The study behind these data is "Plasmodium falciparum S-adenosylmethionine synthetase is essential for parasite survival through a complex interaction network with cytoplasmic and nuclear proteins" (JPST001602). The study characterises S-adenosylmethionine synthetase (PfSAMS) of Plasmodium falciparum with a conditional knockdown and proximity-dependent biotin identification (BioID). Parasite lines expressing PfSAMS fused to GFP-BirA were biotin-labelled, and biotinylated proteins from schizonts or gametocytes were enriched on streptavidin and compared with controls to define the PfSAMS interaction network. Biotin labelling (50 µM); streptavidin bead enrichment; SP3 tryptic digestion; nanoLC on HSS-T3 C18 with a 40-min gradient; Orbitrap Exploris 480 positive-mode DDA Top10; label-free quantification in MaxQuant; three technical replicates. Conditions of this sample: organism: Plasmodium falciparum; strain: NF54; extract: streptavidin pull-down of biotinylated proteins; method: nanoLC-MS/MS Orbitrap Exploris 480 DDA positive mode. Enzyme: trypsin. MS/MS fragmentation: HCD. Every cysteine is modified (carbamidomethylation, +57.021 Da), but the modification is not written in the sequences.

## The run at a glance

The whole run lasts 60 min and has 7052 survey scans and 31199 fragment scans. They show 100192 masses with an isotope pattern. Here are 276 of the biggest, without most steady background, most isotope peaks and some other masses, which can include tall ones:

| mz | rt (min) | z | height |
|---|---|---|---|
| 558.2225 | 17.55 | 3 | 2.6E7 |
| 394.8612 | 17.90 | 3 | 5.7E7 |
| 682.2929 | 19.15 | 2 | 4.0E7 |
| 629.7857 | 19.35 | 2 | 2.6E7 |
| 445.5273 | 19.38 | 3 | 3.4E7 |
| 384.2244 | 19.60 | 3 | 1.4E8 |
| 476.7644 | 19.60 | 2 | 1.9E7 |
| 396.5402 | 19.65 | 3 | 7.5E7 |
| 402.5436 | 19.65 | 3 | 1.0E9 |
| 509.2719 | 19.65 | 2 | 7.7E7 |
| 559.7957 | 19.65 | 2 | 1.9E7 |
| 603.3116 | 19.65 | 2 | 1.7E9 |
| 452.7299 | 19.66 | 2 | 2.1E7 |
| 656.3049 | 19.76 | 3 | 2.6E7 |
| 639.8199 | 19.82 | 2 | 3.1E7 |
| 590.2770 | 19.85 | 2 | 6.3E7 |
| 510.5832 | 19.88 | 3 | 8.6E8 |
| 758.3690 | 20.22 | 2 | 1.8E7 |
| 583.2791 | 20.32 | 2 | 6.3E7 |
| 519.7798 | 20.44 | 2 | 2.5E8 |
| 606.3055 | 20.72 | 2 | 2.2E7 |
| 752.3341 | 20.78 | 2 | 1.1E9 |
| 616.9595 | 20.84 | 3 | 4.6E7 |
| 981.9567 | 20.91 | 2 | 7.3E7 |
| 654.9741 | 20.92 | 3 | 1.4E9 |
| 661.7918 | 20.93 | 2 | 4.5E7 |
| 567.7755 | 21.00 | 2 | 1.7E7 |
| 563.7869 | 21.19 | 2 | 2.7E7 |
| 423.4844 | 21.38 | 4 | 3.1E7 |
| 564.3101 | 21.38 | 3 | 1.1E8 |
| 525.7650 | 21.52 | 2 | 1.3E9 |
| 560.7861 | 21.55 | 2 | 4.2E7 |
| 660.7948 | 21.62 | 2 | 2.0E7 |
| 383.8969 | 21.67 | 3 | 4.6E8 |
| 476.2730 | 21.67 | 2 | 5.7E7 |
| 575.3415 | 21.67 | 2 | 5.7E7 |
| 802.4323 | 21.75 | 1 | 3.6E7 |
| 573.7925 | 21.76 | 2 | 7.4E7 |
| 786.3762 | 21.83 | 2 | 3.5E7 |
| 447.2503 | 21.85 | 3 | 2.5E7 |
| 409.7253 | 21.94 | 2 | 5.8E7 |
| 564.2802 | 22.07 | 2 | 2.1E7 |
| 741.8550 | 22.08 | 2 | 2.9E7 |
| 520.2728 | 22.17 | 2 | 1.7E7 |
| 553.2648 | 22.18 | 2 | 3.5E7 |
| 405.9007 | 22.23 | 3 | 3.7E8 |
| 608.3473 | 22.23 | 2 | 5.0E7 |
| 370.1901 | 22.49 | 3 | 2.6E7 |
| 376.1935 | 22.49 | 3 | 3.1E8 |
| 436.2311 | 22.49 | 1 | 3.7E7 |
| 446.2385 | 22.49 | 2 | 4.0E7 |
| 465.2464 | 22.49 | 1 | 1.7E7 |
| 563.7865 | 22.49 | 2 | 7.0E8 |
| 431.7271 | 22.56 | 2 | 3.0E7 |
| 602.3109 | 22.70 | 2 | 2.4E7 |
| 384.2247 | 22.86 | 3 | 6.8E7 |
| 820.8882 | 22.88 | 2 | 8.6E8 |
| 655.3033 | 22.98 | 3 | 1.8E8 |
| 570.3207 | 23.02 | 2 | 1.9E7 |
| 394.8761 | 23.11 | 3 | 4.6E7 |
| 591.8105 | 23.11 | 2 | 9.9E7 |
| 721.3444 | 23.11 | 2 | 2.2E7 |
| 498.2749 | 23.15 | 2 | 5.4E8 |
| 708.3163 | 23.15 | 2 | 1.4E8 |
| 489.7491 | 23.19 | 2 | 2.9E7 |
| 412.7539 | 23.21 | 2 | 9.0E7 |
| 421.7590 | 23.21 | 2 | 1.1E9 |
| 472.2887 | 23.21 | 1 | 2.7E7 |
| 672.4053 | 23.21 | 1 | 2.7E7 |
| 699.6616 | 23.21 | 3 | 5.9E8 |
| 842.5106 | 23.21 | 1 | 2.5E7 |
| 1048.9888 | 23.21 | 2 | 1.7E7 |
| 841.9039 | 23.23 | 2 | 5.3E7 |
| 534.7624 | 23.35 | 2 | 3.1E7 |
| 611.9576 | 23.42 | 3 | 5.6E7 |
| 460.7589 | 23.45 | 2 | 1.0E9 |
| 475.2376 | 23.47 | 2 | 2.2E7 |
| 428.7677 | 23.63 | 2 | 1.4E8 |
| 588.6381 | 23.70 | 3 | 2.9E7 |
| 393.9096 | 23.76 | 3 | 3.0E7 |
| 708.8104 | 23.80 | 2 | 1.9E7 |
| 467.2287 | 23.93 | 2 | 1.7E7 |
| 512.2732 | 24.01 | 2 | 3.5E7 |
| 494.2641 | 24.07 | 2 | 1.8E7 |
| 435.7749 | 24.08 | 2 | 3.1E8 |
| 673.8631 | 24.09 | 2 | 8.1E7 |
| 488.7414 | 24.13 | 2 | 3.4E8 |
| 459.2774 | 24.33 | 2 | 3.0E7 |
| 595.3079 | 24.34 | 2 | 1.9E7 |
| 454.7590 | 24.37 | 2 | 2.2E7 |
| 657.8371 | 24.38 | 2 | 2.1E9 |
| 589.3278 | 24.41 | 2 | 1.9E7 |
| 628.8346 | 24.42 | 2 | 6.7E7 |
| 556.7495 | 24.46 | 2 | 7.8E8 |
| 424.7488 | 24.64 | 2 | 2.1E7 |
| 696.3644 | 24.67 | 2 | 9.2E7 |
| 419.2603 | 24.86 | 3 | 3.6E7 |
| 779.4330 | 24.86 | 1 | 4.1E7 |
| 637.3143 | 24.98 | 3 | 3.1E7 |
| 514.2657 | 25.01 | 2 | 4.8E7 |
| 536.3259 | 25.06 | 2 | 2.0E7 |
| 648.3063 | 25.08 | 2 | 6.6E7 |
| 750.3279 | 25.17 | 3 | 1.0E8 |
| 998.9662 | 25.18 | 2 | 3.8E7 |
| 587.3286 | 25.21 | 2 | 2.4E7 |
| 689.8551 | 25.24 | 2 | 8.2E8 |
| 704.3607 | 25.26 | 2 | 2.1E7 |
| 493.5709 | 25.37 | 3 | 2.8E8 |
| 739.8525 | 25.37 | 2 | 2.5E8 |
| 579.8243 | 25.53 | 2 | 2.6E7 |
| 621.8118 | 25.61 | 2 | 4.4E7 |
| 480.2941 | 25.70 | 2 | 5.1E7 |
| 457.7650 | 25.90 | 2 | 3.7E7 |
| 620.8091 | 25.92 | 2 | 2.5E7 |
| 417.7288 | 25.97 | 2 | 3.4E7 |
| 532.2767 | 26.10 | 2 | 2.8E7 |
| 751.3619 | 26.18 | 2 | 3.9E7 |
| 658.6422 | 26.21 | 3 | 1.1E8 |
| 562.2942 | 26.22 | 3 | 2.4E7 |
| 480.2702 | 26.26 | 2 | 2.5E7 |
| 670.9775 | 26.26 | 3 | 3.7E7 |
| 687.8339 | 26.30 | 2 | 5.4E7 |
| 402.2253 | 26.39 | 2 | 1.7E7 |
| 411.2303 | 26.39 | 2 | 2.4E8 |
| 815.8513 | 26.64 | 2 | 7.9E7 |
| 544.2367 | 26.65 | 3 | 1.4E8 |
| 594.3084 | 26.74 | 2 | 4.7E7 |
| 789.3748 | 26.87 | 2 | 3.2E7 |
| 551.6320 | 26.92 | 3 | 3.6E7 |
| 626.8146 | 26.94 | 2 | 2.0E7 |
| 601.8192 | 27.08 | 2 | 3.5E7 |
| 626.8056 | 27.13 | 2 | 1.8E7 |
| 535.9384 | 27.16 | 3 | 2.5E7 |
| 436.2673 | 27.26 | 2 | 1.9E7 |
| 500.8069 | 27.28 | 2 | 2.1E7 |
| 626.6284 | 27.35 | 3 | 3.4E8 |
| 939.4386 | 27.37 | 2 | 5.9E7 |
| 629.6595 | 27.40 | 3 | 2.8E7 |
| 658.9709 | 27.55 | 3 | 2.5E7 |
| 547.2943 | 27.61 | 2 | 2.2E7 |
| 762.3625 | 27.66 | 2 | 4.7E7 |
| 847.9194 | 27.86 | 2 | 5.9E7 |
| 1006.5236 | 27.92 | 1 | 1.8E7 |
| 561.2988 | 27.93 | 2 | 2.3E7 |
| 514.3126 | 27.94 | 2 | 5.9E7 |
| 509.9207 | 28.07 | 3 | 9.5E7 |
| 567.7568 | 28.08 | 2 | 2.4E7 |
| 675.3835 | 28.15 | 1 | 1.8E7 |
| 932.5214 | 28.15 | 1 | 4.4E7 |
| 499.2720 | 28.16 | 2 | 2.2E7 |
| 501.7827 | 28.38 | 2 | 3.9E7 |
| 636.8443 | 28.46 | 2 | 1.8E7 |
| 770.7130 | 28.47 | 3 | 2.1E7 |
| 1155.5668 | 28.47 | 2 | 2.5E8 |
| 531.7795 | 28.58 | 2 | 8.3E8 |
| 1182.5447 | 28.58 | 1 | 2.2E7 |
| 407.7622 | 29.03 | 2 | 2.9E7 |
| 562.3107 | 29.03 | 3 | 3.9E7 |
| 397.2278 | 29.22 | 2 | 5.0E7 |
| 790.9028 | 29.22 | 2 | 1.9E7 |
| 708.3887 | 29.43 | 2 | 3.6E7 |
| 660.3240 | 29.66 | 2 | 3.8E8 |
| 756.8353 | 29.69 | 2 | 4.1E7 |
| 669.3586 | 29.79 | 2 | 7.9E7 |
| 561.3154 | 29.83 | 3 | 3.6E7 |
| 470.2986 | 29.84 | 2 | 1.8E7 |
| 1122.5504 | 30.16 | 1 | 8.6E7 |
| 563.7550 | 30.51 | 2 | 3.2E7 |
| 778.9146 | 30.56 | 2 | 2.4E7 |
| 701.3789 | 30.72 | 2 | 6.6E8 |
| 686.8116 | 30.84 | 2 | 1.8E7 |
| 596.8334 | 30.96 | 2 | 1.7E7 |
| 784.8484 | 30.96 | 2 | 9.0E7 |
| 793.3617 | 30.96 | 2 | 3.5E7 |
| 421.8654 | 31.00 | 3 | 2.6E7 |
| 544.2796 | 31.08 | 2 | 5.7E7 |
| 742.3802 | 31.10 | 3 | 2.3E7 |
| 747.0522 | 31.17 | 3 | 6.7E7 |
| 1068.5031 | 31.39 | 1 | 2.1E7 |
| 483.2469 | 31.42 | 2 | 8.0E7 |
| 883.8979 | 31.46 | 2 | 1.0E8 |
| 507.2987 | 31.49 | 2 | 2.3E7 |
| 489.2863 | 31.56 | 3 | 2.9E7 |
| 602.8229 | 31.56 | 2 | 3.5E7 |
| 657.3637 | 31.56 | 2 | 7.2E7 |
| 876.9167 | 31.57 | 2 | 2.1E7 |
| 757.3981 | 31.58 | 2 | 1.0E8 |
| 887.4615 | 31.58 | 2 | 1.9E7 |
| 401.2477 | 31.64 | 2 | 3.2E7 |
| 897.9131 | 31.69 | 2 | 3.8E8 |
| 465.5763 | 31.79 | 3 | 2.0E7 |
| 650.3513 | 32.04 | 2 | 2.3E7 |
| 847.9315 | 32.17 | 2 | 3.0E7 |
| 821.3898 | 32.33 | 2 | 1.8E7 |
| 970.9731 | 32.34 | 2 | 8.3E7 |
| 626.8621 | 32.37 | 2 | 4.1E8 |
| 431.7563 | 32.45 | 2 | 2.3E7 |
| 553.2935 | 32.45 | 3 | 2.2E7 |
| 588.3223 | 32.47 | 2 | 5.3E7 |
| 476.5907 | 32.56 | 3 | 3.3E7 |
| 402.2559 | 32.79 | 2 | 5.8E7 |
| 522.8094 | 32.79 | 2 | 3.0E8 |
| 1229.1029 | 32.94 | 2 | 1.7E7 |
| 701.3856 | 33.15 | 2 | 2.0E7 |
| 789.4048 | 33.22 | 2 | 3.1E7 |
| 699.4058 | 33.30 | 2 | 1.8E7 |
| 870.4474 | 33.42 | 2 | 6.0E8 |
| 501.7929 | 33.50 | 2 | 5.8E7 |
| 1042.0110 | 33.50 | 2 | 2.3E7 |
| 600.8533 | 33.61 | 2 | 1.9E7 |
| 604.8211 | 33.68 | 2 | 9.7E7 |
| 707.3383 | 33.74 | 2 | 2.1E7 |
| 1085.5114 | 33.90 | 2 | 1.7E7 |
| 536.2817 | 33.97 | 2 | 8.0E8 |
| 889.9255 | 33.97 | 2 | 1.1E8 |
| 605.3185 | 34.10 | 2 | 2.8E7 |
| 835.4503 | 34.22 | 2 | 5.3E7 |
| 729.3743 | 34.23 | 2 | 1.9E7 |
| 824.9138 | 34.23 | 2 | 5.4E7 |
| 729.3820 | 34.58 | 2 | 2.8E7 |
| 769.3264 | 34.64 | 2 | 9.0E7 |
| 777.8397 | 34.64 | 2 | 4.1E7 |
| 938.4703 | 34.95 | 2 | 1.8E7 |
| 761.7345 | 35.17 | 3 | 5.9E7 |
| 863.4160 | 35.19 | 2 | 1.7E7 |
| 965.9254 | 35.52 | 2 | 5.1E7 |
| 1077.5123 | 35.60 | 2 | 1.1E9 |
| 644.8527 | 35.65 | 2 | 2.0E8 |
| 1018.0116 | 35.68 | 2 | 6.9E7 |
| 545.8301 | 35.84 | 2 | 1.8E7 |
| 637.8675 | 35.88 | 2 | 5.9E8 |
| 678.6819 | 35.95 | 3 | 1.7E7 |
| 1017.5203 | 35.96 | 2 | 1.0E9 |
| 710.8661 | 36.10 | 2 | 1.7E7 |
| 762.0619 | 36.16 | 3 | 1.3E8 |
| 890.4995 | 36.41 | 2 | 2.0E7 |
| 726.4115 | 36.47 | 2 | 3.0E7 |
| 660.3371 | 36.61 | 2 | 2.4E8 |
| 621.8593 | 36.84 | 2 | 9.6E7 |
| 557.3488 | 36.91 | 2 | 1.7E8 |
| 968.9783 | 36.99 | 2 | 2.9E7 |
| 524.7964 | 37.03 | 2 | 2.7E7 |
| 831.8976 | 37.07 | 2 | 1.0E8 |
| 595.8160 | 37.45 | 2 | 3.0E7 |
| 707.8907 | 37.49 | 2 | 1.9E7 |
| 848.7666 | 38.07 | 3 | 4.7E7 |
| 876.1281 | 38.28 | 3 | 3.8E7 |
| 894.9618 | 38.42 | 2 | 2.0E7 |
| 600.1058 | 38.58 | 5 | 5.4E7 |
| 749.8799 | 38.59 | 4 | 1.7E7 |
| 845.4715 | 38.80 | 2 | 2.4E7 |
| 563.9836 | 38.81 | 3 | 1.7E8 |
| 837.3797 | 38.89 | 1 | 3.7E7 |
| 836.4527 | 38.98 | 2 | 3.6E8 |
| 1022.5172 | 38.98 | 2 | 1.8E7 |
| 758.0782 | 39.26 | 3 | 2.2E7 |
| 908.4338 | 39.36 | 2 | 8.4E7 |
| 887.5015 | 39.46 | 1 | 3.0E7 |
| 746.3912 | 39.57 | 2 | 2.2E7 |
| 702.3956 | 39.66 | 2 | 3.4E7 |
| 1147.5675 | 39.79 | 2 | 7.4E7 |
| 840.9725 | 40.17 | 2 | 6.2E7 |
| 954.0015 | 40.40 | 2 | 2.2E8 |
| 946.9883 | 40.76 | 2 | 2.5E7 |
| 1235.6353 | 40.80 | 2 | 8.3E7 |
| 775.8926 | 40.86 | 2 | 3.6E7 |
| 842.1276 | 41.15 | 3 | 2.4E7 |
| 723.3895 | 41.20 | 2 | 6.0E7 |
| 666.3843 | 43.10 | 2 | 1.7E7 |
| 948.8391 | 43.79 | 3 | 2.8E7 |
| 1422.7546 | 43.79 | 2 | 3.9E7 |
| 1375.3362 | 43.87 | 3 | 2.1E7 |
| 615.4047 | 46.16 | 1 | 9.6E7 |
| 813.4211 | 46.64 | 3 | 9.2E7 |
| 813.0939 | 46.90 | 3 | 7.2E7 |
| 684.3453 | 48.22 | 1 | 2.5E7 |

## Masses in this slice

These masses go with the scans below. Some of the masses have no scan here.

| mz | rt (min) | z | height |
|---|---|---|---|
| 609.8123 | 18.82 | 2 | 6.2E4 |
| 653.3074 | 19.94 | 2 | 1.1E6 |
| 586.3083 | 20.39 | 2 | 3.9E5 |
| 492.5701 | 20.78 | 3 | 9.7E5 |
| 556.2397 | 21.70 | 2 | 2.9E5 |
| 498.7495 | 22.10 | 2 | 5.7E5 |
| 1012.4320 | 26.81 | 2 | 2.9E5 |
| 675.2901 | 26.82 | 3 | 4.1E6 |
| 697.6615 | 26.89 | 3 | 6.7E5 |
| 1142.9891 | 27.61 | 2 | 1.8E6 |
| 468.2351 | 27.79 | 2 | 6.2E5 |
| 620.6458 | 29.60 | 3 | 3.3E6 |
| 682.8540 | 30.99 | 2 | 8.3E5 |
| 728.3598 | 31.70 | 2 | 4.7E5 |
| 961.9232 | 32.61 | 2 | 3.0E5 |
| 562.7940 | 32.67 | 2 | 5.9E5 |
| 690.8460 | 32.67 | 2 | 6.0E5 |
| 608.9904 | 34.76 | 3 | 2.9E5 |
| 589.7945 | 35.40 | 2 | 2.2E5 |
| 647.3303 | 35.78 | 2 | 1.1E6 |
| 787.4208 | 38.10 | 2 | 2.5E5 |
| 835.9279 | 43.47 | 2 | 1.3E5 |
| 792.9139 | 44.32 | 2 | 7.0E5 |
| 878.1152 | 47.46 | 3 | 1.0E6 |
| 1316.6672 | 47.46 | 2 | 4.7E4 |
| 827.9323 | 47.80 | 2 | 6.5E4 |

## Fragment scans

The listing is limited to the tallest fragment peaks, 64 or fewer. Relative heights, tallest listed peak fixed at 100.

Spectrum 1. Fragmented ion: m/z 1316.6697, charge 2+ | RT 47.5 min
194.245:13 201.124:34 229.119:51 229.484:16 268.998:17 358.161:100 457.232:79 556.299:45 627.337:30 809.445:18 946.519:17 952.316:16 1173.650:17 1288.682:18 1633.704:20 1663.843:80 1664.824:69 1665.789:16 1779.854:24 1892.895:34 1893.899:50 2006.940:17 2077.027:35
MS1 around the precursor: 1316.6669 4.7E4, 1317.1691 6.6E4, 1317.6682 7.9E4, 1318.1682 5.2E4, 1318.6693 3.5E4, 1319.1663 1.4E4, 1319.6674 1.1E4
Leading candidate: DIEVVAINDPFMDLNHLCYLLK
ID confidence: 0.99
Interpreted peaks:
a(2): 201.124
b(2): 229.119
b(3): 358.161
b(4): 457.232
b(5): 556.299
b(6): 627.337
y(7): 946.519
y(9): 1173.650
y(10): 1288.682
y(13): 1663.843
y(15): 1892.895
y(15) M+1: 1893.899
y(17): 2077.027

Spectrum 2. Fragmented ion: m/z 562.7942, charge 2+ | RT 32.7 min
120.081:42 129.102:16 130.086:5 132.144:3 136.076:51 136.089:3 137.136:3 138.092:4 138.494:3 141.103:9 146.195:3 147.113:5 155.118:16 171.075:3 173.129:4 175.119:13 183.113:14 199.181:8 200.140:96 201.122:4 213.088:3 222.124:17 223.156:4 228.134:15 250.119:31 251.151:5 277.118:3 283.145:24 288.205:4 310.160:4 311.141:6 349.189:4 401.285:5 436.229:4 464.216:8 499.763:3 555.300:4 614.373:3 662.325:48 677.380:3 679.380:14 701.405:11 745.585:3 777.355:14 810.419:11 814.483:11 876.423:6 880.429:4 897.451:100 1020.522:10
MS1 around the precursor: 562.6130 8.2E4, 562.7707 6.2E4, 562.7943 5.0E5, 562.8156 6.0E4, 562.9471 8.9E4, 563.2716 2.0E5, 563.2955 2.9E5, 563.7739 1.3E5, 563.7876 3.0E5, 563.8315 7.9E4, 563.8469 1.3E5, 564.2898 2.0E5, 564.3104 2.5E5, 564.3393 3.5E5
Leading candidate: NISMDYILR
ID confidence: 0.99
Interpreted peaks:
imm(Y): 136.076
IS-CO internal: 173.129
y(1): 175.119
IS-H2O internal: 183.113
a(2): 200.140
IS internal: 201.122
b(2): 228.134
y(2): 288.205
y(3): 401.285
y(5): 679.380
y(6): 810.419
y(7)-NH3: 880.429
y(7): 897.451
Likely also present: LHVDPENFR (2+), giving b(2) 251.151, y(3) 436.229, y(5) 662.325, y(6) 777.355, y(7) 876.423

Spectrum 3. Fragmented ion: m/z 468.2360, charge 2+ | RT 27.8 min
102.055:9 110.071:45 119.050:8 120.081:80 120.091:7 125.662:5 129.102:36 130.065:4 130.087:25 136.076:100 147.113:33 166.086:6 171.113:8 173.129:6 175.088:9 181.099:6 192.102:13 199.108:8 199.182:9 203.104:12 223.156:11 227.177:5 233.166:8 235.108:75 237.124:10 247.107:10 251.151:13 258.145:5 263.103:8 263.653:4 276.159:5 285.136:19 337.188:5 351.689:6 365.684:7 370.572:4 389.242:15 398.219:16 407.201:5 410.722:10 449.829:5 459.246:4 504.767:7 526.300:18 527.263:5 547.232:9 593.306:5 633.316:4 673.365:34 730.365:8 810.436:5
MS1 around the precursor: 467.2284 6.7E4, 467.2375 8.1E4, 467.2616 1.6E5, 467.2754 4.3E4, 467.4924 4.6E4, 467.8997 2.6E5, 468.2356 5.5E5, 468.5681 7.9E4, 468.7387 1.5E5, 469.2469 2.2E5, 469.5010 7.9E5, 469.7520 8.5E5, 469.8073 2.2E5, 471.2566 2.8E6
Leading candidate: DFFHIEK
ID confidence: 0.99
Interpreted peaks:
imm(E): 102.055
imm(H): 110.071
imm(F): 120.081
y(1)-H2O: 129.102
y(1)-NH3: 130.087
y(1): 147.113
HI-CO internal: 223.156
a(2): 235.108
HI internal: 251.151
y(2)-H2O: 258.145
b(2): 263.103
y(4)^2: 263.653
y(2): 276.159
FH internal: 285.136
y(5)^2: 337.188
y(3): 389.242
FHI internal: 398.219
y(6)^2: 410.722
y(4): 526.300
FHIE internal: 527.263
b(4): 547.232
y(5): 673.365

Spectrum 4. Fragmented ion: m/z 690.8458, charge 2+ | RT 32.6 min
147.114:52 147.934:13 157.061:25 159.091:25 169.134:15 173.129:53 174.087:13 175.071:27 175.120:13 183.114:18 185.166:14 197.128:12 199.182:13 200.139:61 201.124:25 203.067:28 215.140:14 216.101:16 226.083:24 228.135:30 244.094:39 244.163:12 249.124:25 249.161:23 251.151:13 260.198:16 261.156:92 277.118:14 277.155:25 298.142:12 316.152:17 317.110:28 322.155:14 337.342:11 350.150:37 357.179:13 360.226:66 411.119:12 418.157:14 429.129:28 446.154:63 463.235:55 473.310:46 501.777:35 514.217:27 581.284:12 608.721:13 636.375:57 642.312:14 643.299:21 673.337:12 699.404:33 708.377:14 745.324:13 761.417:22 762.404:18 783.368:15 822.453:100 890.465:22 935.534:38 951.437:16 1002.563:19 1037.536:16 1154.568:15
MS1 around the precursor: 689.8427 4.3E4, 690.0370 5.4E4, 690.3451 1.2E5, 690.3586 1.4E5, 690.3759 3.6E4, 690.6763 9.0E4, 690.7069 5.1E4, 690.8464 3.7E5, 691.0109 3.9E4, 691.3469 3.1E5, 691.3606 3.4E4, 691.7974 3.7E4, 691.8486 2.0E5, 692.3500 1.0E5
Leading candidate: SDNEIWYIVNK
ID confidence: 0.99
Interpreted peaks:
y(1): 147.114
imm(W): 159.091
a(2): 175.071
b(2): 203.067
y(2): 261.156
b(3): 317.110
NEI internal: 357.179
y(3): 360.226
a(4): 418.157
b(4)-NH3: 429.129
b(4): 446.154
IWY internal: 463.235
y(4): 473.310
y(5): 636.375
b(6): 745.324
y(6): 822.453
y(7): 935.534

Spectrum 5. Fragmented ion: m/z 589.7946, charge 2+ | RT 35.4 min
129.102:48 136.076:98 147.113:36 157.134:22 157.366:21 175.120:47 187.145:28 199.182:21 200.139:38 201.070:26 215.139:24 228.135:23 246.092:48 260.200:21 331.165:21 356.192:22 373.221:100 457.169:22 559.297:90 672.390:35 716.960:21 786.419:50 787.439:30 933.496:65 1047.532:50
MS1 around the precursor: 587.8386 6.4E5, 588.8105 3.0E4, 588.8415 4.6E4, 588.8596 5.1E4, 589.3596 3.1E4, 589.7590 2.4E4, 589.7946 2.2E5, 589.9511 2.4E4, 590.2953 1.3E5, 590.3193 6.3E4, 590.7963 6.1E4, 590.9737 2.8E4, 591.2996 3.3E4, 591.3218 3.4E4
Leading candidate: MNFNLWPTR
ID confidence: 0.99
Interpreted peaks:
y(1): 175.120
NL-CO internal: 200.139
NL internal: 228.135
b(2): 246.092
y(3)-NH3: 356.192
y(3): 373.221
y(4): 559.297
y(5): 672.390
y(6): 786.419
y(7): 933.496
y(8): 1047.532

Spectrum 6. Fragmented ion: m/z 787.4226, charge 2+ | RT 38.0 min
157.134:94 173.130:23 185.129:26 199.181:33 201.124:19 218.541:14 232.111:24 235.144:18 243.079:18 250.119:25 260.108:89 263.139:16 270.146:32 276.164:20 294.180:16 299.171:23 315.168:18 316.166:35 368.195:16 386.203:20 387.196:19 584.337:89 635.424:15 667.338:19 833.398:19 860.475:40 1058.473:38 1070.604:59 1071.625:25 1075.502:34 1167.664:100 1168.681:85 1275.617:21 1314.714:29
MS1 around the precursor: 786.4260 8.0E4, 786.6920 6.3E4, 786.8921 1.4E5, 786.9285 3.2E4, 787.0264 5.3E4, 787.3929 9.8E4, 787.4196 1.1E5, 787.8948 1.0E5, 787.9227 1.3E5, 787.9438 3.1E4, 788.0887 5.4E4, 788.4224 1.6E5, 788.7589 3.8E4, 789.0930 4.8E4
Leading candidate: VCFPPIITLQEEK
ID confidence: 0.90
Interpreted peaks:
a(2): 232.111
b(2): 260.108
y(10)^2: 584.337
y(7): 860.475
y(9): 1070.604
y(10): 1167.664

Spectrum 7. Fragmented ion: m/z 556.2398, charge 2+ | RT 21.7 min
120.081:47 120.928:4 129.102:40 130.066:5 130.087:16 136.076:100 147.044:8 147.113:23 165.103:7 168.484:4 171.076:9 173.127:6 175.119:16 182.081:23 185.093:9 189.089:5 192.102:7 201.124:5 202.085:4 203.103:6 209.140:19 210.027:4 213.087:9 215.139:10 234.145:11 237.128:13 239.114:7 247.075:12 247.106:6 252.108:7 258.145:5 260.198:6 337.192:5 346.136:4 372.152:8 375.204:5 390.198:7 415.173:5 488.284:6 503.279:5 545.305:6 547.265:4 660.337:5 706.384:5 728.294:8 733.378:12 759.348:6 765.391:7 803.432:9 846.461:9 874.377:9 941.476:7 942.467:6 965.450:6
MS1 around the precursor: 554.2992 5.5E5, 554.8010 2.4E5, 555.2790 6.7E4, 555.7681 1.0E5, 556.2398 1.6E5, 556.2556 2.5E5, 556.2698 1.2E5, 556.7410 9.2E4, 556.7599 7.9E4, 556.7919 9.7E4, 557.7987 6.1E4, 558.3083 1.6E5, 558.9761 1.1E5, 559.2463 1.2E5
Leading candidate: unidentified

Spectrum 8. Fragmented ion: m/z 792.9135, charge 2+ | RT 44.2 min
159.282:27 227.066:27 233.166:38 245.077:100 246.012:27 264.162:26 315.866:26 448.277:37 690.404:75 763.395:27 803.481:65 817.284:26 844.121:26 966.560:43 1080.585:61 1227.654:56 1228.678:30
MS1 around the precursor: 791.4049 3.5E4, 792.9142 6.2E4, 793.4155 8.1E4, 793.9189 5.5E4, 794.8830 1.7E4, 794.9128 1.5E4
Leading candidate: EDIFNYIIETSIK
ID confidence: 0.99
Interpreted peaks:
b(2)-H2O: 227.066
b(2): 245.077
y(4): 448.277
y(6): 690.404
y(7): 803.481
y(8): 966.560
y(9): 1080.585
y(10): 1227.654

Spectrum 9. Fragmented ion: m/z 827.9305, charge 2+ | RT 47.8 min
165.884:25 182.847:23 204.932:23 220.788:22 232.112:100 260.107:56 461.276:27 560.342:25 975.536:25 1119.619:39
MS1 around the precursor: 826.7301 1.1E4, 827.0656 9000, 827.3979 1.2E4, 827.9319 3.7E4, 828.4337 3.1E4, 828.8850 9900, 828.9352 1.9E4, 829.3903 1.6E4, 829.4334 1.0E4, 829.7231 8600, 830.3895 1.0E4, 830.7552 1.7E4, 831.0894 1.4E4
Leading candidate: CVFEGFIELVNSIK
ID confidence: 0.90
Interpreted peaks:
a(2): 232.112
b(2): 260.107
y(4): 461.276
y(5): 560.342
y(10): 1119.619

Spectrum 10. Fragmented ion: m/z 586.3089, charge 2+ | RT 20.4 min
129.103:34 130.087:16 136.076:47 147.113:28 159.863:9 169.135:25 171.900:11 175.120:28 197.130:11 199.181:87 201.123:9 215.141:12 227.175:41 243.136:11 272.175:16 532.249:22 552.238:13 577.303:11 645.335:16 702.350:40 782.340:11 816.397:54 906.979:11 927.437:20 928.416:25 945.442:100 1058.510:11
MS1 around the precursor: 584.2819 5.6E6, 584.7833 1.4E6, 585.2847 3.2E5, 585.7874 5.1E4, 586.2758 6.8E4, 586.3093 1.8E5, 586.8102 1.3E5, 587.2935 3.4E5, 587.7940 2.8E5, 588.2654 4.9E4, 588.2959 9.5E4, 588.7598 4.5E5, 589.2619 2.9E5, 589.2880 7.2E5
Leading candidate: LLENGLNNER
ID confidence: 0.99
Interpreted peaks:
y(1): 175.120
a(2): 199.181
LE-CO internal: 215.141
b(2): 227.175
LE internal: 243.136
y(4): 532.249
precursor-H2O^2: 577.303
y(5): 645.335
y(6): 702.350
y(7): 816.397
y(8)-H2O: 927.437
y(8)-NH3: 928.416
y(8): 945.442
y(9): 1058.510

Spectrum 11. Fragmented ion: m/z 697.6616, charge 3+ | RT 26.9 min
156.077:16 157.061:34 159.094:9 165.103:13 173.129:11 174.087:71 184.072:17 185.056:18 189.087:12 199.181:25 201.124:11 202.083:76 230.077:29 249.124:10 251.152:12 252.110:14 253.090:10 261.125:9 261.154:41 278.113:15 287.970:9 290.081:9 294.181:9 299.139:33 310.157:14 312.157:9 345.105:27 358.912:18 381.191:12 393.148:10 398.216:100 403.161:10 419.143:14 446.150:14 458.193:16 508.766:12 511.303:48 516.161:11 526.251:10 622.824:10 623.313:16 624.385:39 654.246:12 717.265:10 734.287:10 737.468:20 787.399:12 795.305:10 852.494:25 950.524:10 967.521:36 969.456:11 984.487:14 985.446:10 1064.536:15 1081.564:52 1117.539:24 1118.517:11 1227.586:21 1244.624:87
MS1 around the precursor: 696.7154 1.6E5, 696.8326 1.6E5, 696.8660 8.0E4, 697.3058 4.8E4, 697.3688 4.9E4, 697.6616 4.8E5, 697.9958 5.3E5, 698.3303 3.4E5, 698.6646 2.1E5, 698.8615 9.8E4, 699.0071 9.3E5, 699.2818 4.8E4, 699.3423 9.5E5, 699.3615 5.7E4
Leading candidate: NSSTDDNIYNDDILIHNK
ID confidence: 0.99
Interpreted peaks:
a(2): 174.087
b(2)-H2O: 184.072
b(2)-NH3: 185.056
ST internal: 189.087
b(2): 202.083
DN internal: 230.077
IH internal: 251.152
HN internal: 252.110
y(2): 261.154
YN internal: 278.113
DDN internal: 345.105
y(3)-NH3: 381.191
y(3): 398.216
STDD internal: 419.143
TDDN internal: 446.150
DDNI internal: 458.193
y(4): 511.303
y(10)^2: 622.824
y(5): 624.385
y(6): 737.468
y(7): 852.494
y(8): 967.521
y(9)-NH3: 1064.536
y(9): 1081.564
y(10)-NH3: 1227.586
y(10): 1244.624

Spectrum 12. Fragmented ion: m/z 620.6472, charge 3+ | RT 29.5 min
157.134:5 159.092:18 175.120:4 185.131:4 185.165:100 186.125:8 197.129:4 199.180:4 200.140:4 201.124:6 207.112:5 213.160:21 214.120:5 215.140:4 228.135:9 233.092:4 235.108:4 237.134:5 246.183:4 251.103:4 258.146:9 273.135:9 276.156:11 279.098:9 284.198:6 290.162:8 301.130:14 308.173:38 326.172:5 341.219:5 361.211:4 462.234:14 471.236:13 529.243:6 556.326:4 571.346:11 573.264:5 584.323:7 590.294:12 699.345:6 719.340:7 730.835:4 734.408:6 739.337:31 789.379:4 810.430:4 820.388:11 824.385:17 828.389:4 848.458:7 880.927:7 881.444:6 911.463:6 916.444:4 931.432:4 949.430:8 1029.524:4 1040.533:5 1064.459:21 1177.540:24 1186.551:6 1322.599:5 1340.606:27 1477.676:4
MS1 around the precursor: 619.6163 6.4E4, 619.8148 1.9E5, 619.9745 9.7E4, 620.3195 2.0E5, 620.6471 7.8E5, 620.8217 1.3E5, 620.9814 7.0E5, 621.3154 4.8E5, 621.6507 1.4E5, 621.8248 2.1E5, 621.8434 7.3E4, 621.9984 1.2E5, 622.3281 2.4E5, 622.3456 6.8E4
Leading candidate: VLGITDM[Oxidation]FDSSKANFAK
ID confidence: 0.30
Interpreted peaks:
a(2): 185.165
y(2)-H2O: 200.140
y(2)-NH3: 201.124
b(2): 213.160
LGI internal: 284.198
y(4)-NH3: 462.234
y(13)-NH3^2: 730.835
y(13)^2: 739.337
y(15)^2: 824.385
y(16)^2: 880.927
y(13): 1477.676

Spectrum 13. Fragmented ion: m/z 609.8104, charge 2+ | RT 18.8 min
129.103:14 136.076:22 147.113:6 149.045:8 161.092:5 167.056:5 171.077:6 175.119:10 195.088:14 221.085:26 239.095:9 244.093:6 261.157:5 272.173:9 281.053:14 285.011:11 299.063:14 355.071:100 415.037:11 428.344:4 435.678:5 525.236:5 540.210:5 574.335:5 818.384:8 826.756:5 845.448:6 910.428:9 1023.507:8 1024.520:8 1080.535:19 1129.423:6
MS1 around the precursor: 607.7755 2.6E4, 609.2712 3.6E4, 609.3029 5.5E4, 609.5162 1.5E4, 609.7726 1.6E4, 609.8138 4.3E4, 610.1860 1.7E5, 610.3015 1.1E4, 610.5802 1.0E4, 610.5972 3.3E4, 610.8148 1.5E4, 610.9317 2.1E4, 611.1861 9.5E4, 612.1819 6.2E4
Leading candidate: no reliable match

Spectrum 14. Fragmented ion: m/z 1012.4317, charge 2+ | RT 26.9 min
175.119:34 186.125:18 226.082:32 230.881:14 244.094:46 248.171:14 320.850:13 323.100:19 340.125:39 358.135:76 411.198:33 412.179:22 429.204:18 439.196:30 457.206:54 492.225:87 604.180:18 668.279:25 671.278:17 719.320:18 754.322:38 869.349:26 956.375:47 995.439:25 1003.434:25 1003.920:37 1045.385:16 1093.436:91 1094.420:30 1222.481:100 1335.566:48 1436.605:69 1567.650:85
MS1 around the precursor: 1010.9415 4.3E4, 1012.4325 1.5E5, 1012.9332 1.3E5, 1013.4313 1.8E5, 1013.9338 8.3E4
Leading candidate: ENNVMTIEHSDFDGMER
ID confidence: 0.99
Interpreted peaks:
y(1): 175.119
b(2)-H2O: 226.082
b(2): 244.094
b(3)-H2O: 340.125
b(3): 358.135
b(4)-H2O: 439.196
b(4): 457.206
y(4): 492.225
y(11)^2: 668.279
b(6)-H2O: 671.278
y(6): 754.322
y(7): 869.349
y(8): 956.375
precursor-H2O^2: 1003.434
precursor-NH3^2: 1003.920
y(9): 1093.436
y(10): 1222.481
y(11): 1335.566
y(12): 1436.605
y(13): 1567.650

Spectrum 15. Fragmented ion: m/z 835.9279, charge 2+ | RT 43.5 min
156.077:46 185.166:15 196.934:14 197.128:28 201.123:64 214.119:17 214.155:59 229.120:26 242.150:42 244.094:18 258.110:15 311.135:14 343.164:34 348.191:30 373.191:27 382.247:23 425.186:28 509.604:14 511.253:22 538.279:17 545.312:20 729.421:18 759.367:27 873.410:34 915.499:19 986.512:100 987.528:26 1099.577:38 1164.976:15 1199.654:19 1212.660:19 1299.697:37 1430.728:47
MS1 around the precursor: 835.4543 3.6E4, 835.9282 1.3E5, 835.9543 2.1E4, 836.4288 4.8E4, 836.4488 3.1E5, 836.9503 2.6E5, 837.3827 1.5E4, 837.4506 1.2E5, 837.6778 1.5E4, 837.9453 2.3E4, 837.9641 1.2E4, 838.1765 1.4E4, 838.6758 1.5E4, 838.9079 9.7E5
Leading candidate: [Gln->pyro-Glu]-QLM[Oxidation]SLIINTFYSNK
ID confidence: 0.99
Interpreted peaks:
a(2): 197.128
y(3): 348.191
y(4): 511.253
y(6): 759.367
y(7): 873.410
y(9): 1099.577
y(10): 1212.660
y(11): 1299.697

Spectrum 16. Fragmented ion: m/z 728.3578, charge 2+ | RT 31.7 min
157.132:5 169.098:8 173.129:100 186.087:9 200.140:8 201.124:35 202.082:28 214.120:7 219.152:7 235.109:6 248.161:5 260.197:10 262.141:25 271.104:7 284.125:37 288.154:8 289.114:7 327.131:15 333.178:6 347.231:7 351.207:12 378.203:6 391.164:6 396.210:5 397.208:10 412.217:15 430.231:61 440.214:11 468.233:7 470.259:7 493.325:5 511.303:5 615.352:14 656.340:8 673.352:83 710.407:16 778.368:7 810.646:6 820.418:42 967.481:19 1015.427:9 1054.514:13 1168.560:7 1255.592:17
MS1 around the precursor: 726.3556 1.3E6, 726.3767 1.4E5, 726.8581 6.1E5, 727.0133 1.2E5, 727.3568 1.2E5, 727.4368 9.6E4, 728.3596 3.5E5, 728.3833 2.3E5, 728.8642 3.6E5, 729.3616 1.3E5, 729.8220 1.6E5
Leading candidate: SISNSFFPNDLSK
ID confidence: 0.90
Interpreted peaks:
a(2): 173.129
b(2): 201.124
SN internal: 202.082
SF internal: 235.109
SNS-H2O internal: 271.104
b(3): 288.154
SNS internal: 289.114
PND internal: 327.131
y(3): 347.231
PNDL internal: 440.214
y(6): 673.352
y(7): 820.418
y(8): 967.481
y(9): 1054.514
y(10): 1168.560
y(11): 1255.592

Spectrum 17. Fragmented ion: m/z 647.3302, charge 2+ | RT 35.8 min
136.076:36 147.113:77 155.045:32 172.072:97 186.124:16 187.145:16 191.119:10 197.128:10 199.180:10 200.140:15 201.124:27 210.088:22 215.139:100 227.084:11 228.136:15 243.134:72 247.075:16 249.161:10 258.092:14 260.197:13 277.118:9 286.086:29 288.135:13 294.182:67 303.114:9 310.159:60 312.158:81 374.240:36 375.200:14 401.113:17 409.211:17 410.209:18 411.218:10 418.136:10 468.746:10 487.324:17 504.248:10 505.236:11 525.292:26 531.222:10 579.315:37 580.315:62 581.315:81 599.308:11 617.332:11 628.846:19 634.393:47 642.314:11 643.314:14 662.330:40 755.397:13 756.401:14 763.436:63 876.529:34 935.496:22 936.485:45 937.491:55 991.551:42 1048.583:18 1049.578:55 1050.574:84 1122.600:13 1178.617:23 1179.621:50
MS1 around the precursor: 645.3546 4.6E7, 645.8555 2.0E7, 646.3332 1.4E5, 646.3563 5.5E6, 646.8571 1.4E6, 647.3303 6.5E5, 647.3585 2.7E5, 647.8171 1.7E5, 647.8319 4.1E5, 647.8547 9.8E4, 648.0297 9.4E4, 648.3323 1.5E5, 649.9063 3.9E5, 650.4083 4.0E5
Leading candidate: GNMDIEFLNIK
ID confidence: 0.99
Interpreted peaks:
y(1): 147.113
b(2)-NH3: 155.045
b(2): 172.072
y(2): 260.197
b(3)-NH3: 286.086
b(3): 303.114
y(3): 374.240
b(4)-NH3: 401.113
b(4): 418.136
y(4): 487.324
EFLN internal: 504.248
b(5): 531.222
y(5): 634.393
y(6): 763.436
y(7): 876.529
y(8): 991.551
y(9): 1122.600

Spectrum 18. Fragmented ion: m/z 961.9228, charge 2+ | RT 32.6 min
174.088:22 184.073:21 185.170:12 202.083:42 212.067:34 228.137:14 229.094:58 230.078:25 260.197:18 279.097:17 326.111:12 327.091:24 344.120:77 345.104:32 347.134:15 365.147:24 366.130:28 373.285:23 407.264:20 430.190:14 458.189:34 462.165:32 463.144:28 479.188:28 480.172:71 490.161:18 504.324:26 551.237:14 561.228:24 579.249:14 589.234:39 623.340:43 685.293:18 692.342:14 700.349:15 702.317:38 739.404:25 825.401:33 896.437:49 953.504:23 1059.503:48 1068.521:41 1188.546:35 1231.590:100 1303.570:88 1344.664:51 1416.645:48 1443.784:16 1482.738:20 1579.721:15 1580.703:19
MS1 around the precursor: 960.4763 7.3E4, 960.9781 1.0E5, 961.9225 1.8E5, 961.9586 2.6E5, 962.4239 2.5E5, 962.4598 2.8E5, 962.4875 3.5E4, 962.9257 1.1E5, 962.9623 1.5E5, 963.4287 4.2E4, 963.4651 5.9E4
Leading candidate: NNDYLDEYASDSEFLK
ID confidence: 0.99
Interpreted peaks:
b(2)-NH3: 212.067
b(2): 229.094
y(2): 260.197
b(3)-H2O: 326.111
b(3)-NH3: 327.091
b(3): 344.120
y(3): 407.264
b(4)-NH3: 490.161
y(5): 623.340
y(7): 825.401
y(8): 896.437
y(9): 1059.503
y(10): 1188.546
y(11): 1303.570
y(12): 1416.645
y(13): 1579.721
Likely also present: NSYDVIYDVDTNTYIK (2+), giving b(2) 202.083, b(3) 365.147, b(4) 480.172, y(6) 739.404, y(9) 1068.521, y(10) 1231.590, y(11) 1344.664

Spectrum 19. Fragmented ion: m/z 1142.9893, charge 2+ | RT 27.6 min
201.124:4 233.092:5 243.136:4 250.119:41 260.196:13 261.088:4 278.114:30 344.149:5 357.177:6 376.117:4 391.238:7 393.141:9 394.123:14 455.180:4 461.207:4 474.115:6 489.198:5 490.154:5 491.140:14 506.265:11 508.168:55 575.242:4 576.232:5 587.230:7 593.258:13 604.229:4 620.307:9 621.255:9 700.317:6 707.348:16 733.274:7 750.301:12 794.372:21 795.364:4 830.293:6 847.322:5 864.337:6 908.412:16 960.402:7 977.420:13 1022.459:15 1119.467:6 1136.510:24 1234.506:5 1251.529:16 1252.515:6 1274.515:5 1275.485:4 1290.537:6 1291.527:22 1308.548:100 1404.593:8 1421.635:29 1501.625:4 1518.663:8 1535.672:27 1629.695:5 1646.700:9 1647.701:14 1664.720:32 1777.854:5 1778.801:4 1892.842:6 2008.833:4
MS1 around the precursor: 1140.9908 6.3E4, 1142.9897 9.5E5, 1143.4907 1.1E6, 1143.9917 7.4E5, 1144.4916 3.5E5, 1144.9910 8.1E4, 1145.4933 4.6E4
Leading candidate: NYDDIENLGDNNNSSNDMLK
ID confidence: 0.99
Interpreted peaks:
IE internal: 243.136
a(2): 250.119
y(2): 260.196
b(2)-NH3: 261.088
b(2): 278.114
IEN internal: 357.177
b(3)-NH3: 376.117
y(3): 391.238
b(3): 393.141
YDD internal: 394.123
b(4)-H2O: 490.154
b(4)-NH3: 491.140
y(4): 506.265
b(4): 508.168
a(5): 593.258
b(5)-NH3: 604.229
y(5): 620.307
b(5): 621.255
y(6): 707.348
b(6)-NH3: 733.274
b(6): 750.301
y(7): 794.372
b(7)-NH3: 847.322
b(7): 864.337
y(8): 908.412
b(8)-NH3: 960.402
b(8): 977.420
y(9): 1022.459
y(10)-NH3: 1119.467
y(10): 1136.510
y(11)-NH3: 1234.506
y(11): 1251.529
y(12)-H2O: 1290.537
y(12)-NH3: 1291.527
y(12): 1308.548
y(13)-NH3: 1404.593
y(13): 1421.635
y(14)-NH3: 1518.663
y(14): 1535.672
y(15)-H2O: 1646.700
y(15)-NH3: 1647.701
y(15): 1664.720
y(17): 1892.842

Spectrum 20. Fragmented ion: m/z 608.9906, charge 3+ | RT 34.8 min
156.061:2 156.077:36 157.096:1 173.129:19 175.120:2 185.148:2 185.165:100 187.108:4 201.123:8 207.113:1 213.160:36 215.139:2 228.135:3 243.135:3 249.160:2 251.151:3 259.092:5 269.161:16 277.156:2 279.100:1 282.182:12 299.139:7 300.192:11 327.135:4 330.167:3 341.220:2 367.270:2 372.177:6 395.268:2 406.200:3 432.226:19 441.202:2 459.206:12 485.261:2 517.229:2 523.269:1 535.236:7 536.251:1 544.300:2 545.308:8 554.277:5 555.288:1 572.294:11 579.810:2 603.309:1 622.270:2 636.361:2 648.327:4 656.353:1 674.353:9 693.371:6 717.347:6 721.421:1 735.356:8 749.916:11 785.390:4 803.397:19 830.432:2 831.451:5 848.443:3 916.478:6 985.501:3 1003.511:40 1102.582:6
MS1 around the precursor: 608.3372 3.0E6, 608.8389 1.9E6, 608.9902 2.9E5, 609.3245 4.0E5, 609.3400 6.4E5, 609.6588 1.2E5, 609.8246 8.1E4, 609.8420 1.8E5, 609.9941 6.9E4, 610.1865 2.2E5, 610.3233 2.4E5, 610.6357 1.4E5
Leading candidate: YYINLIIVDEEERR
ID confidence: 0.90
Interpreted peaks:
y(1): 175.120
a(2): 299.139
b(2): 327.135
y(8)^2: 523.269
b(4)-H2O: 536.251
y(9)^2: 579.810
precursor-NH3^3: 603.309
y(10)^2: 636.361
y(11)^2: 693.371
y(12)^2: 749.916
y(13)^2: 831.451

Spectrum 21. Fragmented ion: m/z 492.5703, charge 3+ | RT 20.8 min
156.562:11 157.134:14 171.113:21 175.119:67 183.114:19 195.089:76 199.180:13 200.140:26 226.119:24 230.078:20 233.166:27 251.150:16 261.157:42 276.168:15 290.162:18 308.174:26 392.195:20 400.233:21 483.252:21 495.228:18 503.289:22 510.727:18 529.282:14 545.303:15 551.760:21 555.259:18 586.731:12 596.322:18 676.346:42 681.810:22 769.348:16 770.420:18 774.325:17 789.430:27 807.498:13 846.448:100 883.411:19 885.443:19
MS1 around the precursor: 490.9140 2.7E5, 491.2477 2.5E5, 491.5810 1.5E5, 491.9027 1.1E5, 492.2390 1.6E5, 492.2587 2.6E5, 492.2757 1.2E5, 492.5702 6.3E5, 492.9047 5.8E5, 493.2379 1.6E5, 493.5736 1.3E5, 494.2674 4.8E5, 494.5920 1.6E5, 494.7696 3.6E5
Leading candidate: LNDIHNVDYMNK
ID confidence: 0.99
Interpreted peaks:
a(2): 200.140
y(2): 261.157
y(3): 392.195
y(8)^2: 510.727
y(4): 555.259
y(11)^2: 681.810
y(6): 769.348
y(7): 883.411

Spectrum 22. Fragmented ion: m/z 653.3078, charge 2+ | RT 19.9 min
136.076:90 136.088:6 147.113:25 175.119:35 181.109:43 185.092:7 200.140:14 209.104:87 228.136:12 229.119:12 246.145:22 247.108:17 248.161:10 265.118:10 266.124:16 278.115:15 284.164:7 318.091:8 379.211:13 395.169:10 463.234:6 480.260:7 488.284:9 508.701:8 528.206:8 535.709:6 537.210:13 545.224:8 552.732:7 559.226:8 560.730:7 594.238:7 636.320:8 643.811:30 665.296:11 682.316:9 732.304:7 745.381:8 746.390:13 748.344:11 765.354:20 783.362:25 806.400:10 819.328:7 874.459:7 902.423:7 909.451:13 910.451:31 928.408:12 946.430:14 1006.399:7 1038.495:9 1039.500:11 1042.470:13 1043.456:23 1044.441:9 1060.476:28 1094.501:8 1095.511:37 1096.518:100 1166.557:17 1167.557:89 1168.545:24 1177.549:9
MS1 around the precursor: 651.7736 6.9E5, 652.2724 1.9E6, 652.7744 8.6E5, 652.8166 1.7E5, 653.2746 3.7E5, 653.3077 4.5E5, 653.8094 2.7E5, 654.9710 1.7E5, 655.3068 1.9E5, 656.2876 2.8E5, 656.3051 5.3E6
Leading candidate: QIHTSDTYNLN
ID confidence: 0.99
Interpreted peaks:
imm(Y): 136.076
y(2)-H2O: 228.136
y(2)-NH3: 229.119
y(2): 246.145
b(3): 379.211
b(4)-NH3: 463.234
b(4): 480.260
b(6)-NH3: 665.296
b(6): 682.316
b(7)-H2O: 765.354
b(7): 783.362
b(8)-H2O: 928.408
b(8): 946.430
b(9)-H2O: 1042.470
b(9)-NH3: 1043.456
b(9): 1060.476
y(10): 1177.549

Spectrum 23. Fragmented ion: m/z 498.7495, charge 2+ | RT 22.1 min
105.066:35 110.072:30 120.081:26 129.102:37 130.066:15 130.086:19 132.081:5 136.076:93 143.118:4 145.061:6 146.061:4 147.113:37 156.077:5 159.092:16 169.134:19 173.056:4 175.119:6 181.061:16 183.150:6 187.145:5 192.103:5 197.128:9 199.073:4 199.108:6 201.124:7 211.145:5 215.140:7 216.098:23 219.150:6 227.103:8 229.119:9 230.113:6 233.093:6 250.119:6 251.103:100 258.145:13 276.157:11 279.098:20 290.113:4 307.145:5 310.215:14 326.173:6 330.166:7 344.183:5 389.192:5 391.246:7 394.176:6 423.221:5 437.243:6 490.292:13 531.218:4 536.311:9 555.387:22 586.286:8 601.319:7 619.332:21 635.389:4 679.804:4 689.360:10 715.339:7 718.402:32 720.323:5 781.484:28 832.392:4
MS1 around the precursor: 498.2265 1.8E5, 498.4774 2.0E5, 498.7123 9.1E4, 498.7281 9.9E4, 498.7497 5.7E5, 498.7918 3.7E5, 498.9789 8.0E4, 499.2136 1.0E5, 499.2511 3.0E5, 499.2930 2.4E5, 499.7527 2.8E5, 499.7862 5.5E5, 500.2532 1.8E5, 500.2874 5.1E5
Leading candidate: DYVETLEK
ID confidence: 0.99
Interpreted peaks:
y(1)-H2O: 129.102
y(1)-NH3: 130.086
imm(Y): 136.076
y(1): 147.113
TL-CO internal: 187.145
TL-H2O internal: 197.128
VE-CO internal: 201.124
TL internal: 215.140
VE internal: 229.119
a(2): 251.103
y(2)-H2O: 258.145
y(2): 276.157
b(2): 279.098
ETL-H2O internal: 326.173
VET internal: 330.166
ETL internal: 344.183
y(4): 490.292
y(5)-H2O: 601.319
y(5): 619.332
y(6): 718.402

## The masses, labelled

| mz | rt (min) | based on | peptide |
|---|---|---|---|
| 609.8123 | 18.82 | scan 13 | unassigned |
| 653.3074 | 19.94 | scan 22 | QIHTSDTYNLN |
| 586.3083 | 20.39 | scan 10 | LLENGLNNER |
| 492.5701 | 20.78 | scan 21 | LNDIHNVDYMNK |
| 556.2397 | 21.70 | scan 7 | unassigned |
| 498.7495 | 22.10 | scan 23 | DYVETLEK |
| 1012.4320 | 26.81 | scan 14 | ENNVMTIEHSDFDGMER |
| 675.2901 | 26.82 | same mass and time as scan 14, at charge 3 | ENNVMTIEHSDFDGMER |
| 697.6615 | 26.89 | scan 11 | NSSTDDNIYNDDILIHNK |
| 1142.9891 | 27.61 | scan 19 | NYDDIENLGDNNNSSNDMLK |
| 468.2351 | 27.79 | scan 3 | DFFHIEK |
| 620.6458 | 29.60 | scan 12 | VLGITDM[Oxidation]FDSSKANFAK (only a guess) |
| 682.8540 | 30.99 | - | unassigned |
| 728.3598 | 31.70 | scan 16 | SISNSFFPNDLSK |
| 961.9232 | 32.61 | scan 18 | NNDYLDEYASDSEFLK |
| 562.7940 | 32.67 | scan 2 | NISMDYILR |
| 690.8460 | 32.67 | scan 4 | SDNEIWYIVNK |
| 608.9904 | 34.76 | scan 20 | YYINLIIVDEEERR |
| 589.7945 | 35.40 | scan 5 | MNFNLWPTR |
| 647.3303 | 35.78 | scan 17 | GNMDIEFLNIK |
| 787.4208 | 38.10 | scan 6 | VCFPPIITLQEEK |
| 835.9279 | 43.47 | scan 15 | [Gln->pyro-Glu]-QLM[Oxidation]SLIINTFYSNK |
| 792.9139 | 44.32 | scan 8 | EDIFNYIIETSIK |
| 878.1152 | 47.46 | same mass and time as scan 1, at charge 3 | DIEVVAINDPFMDLNHLCYLLK |
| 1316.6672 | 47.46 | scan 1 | DIEVVAINDPFMDLNHLCYLLK |
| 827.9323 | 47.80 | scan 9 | CVFEGFIELVNSIK |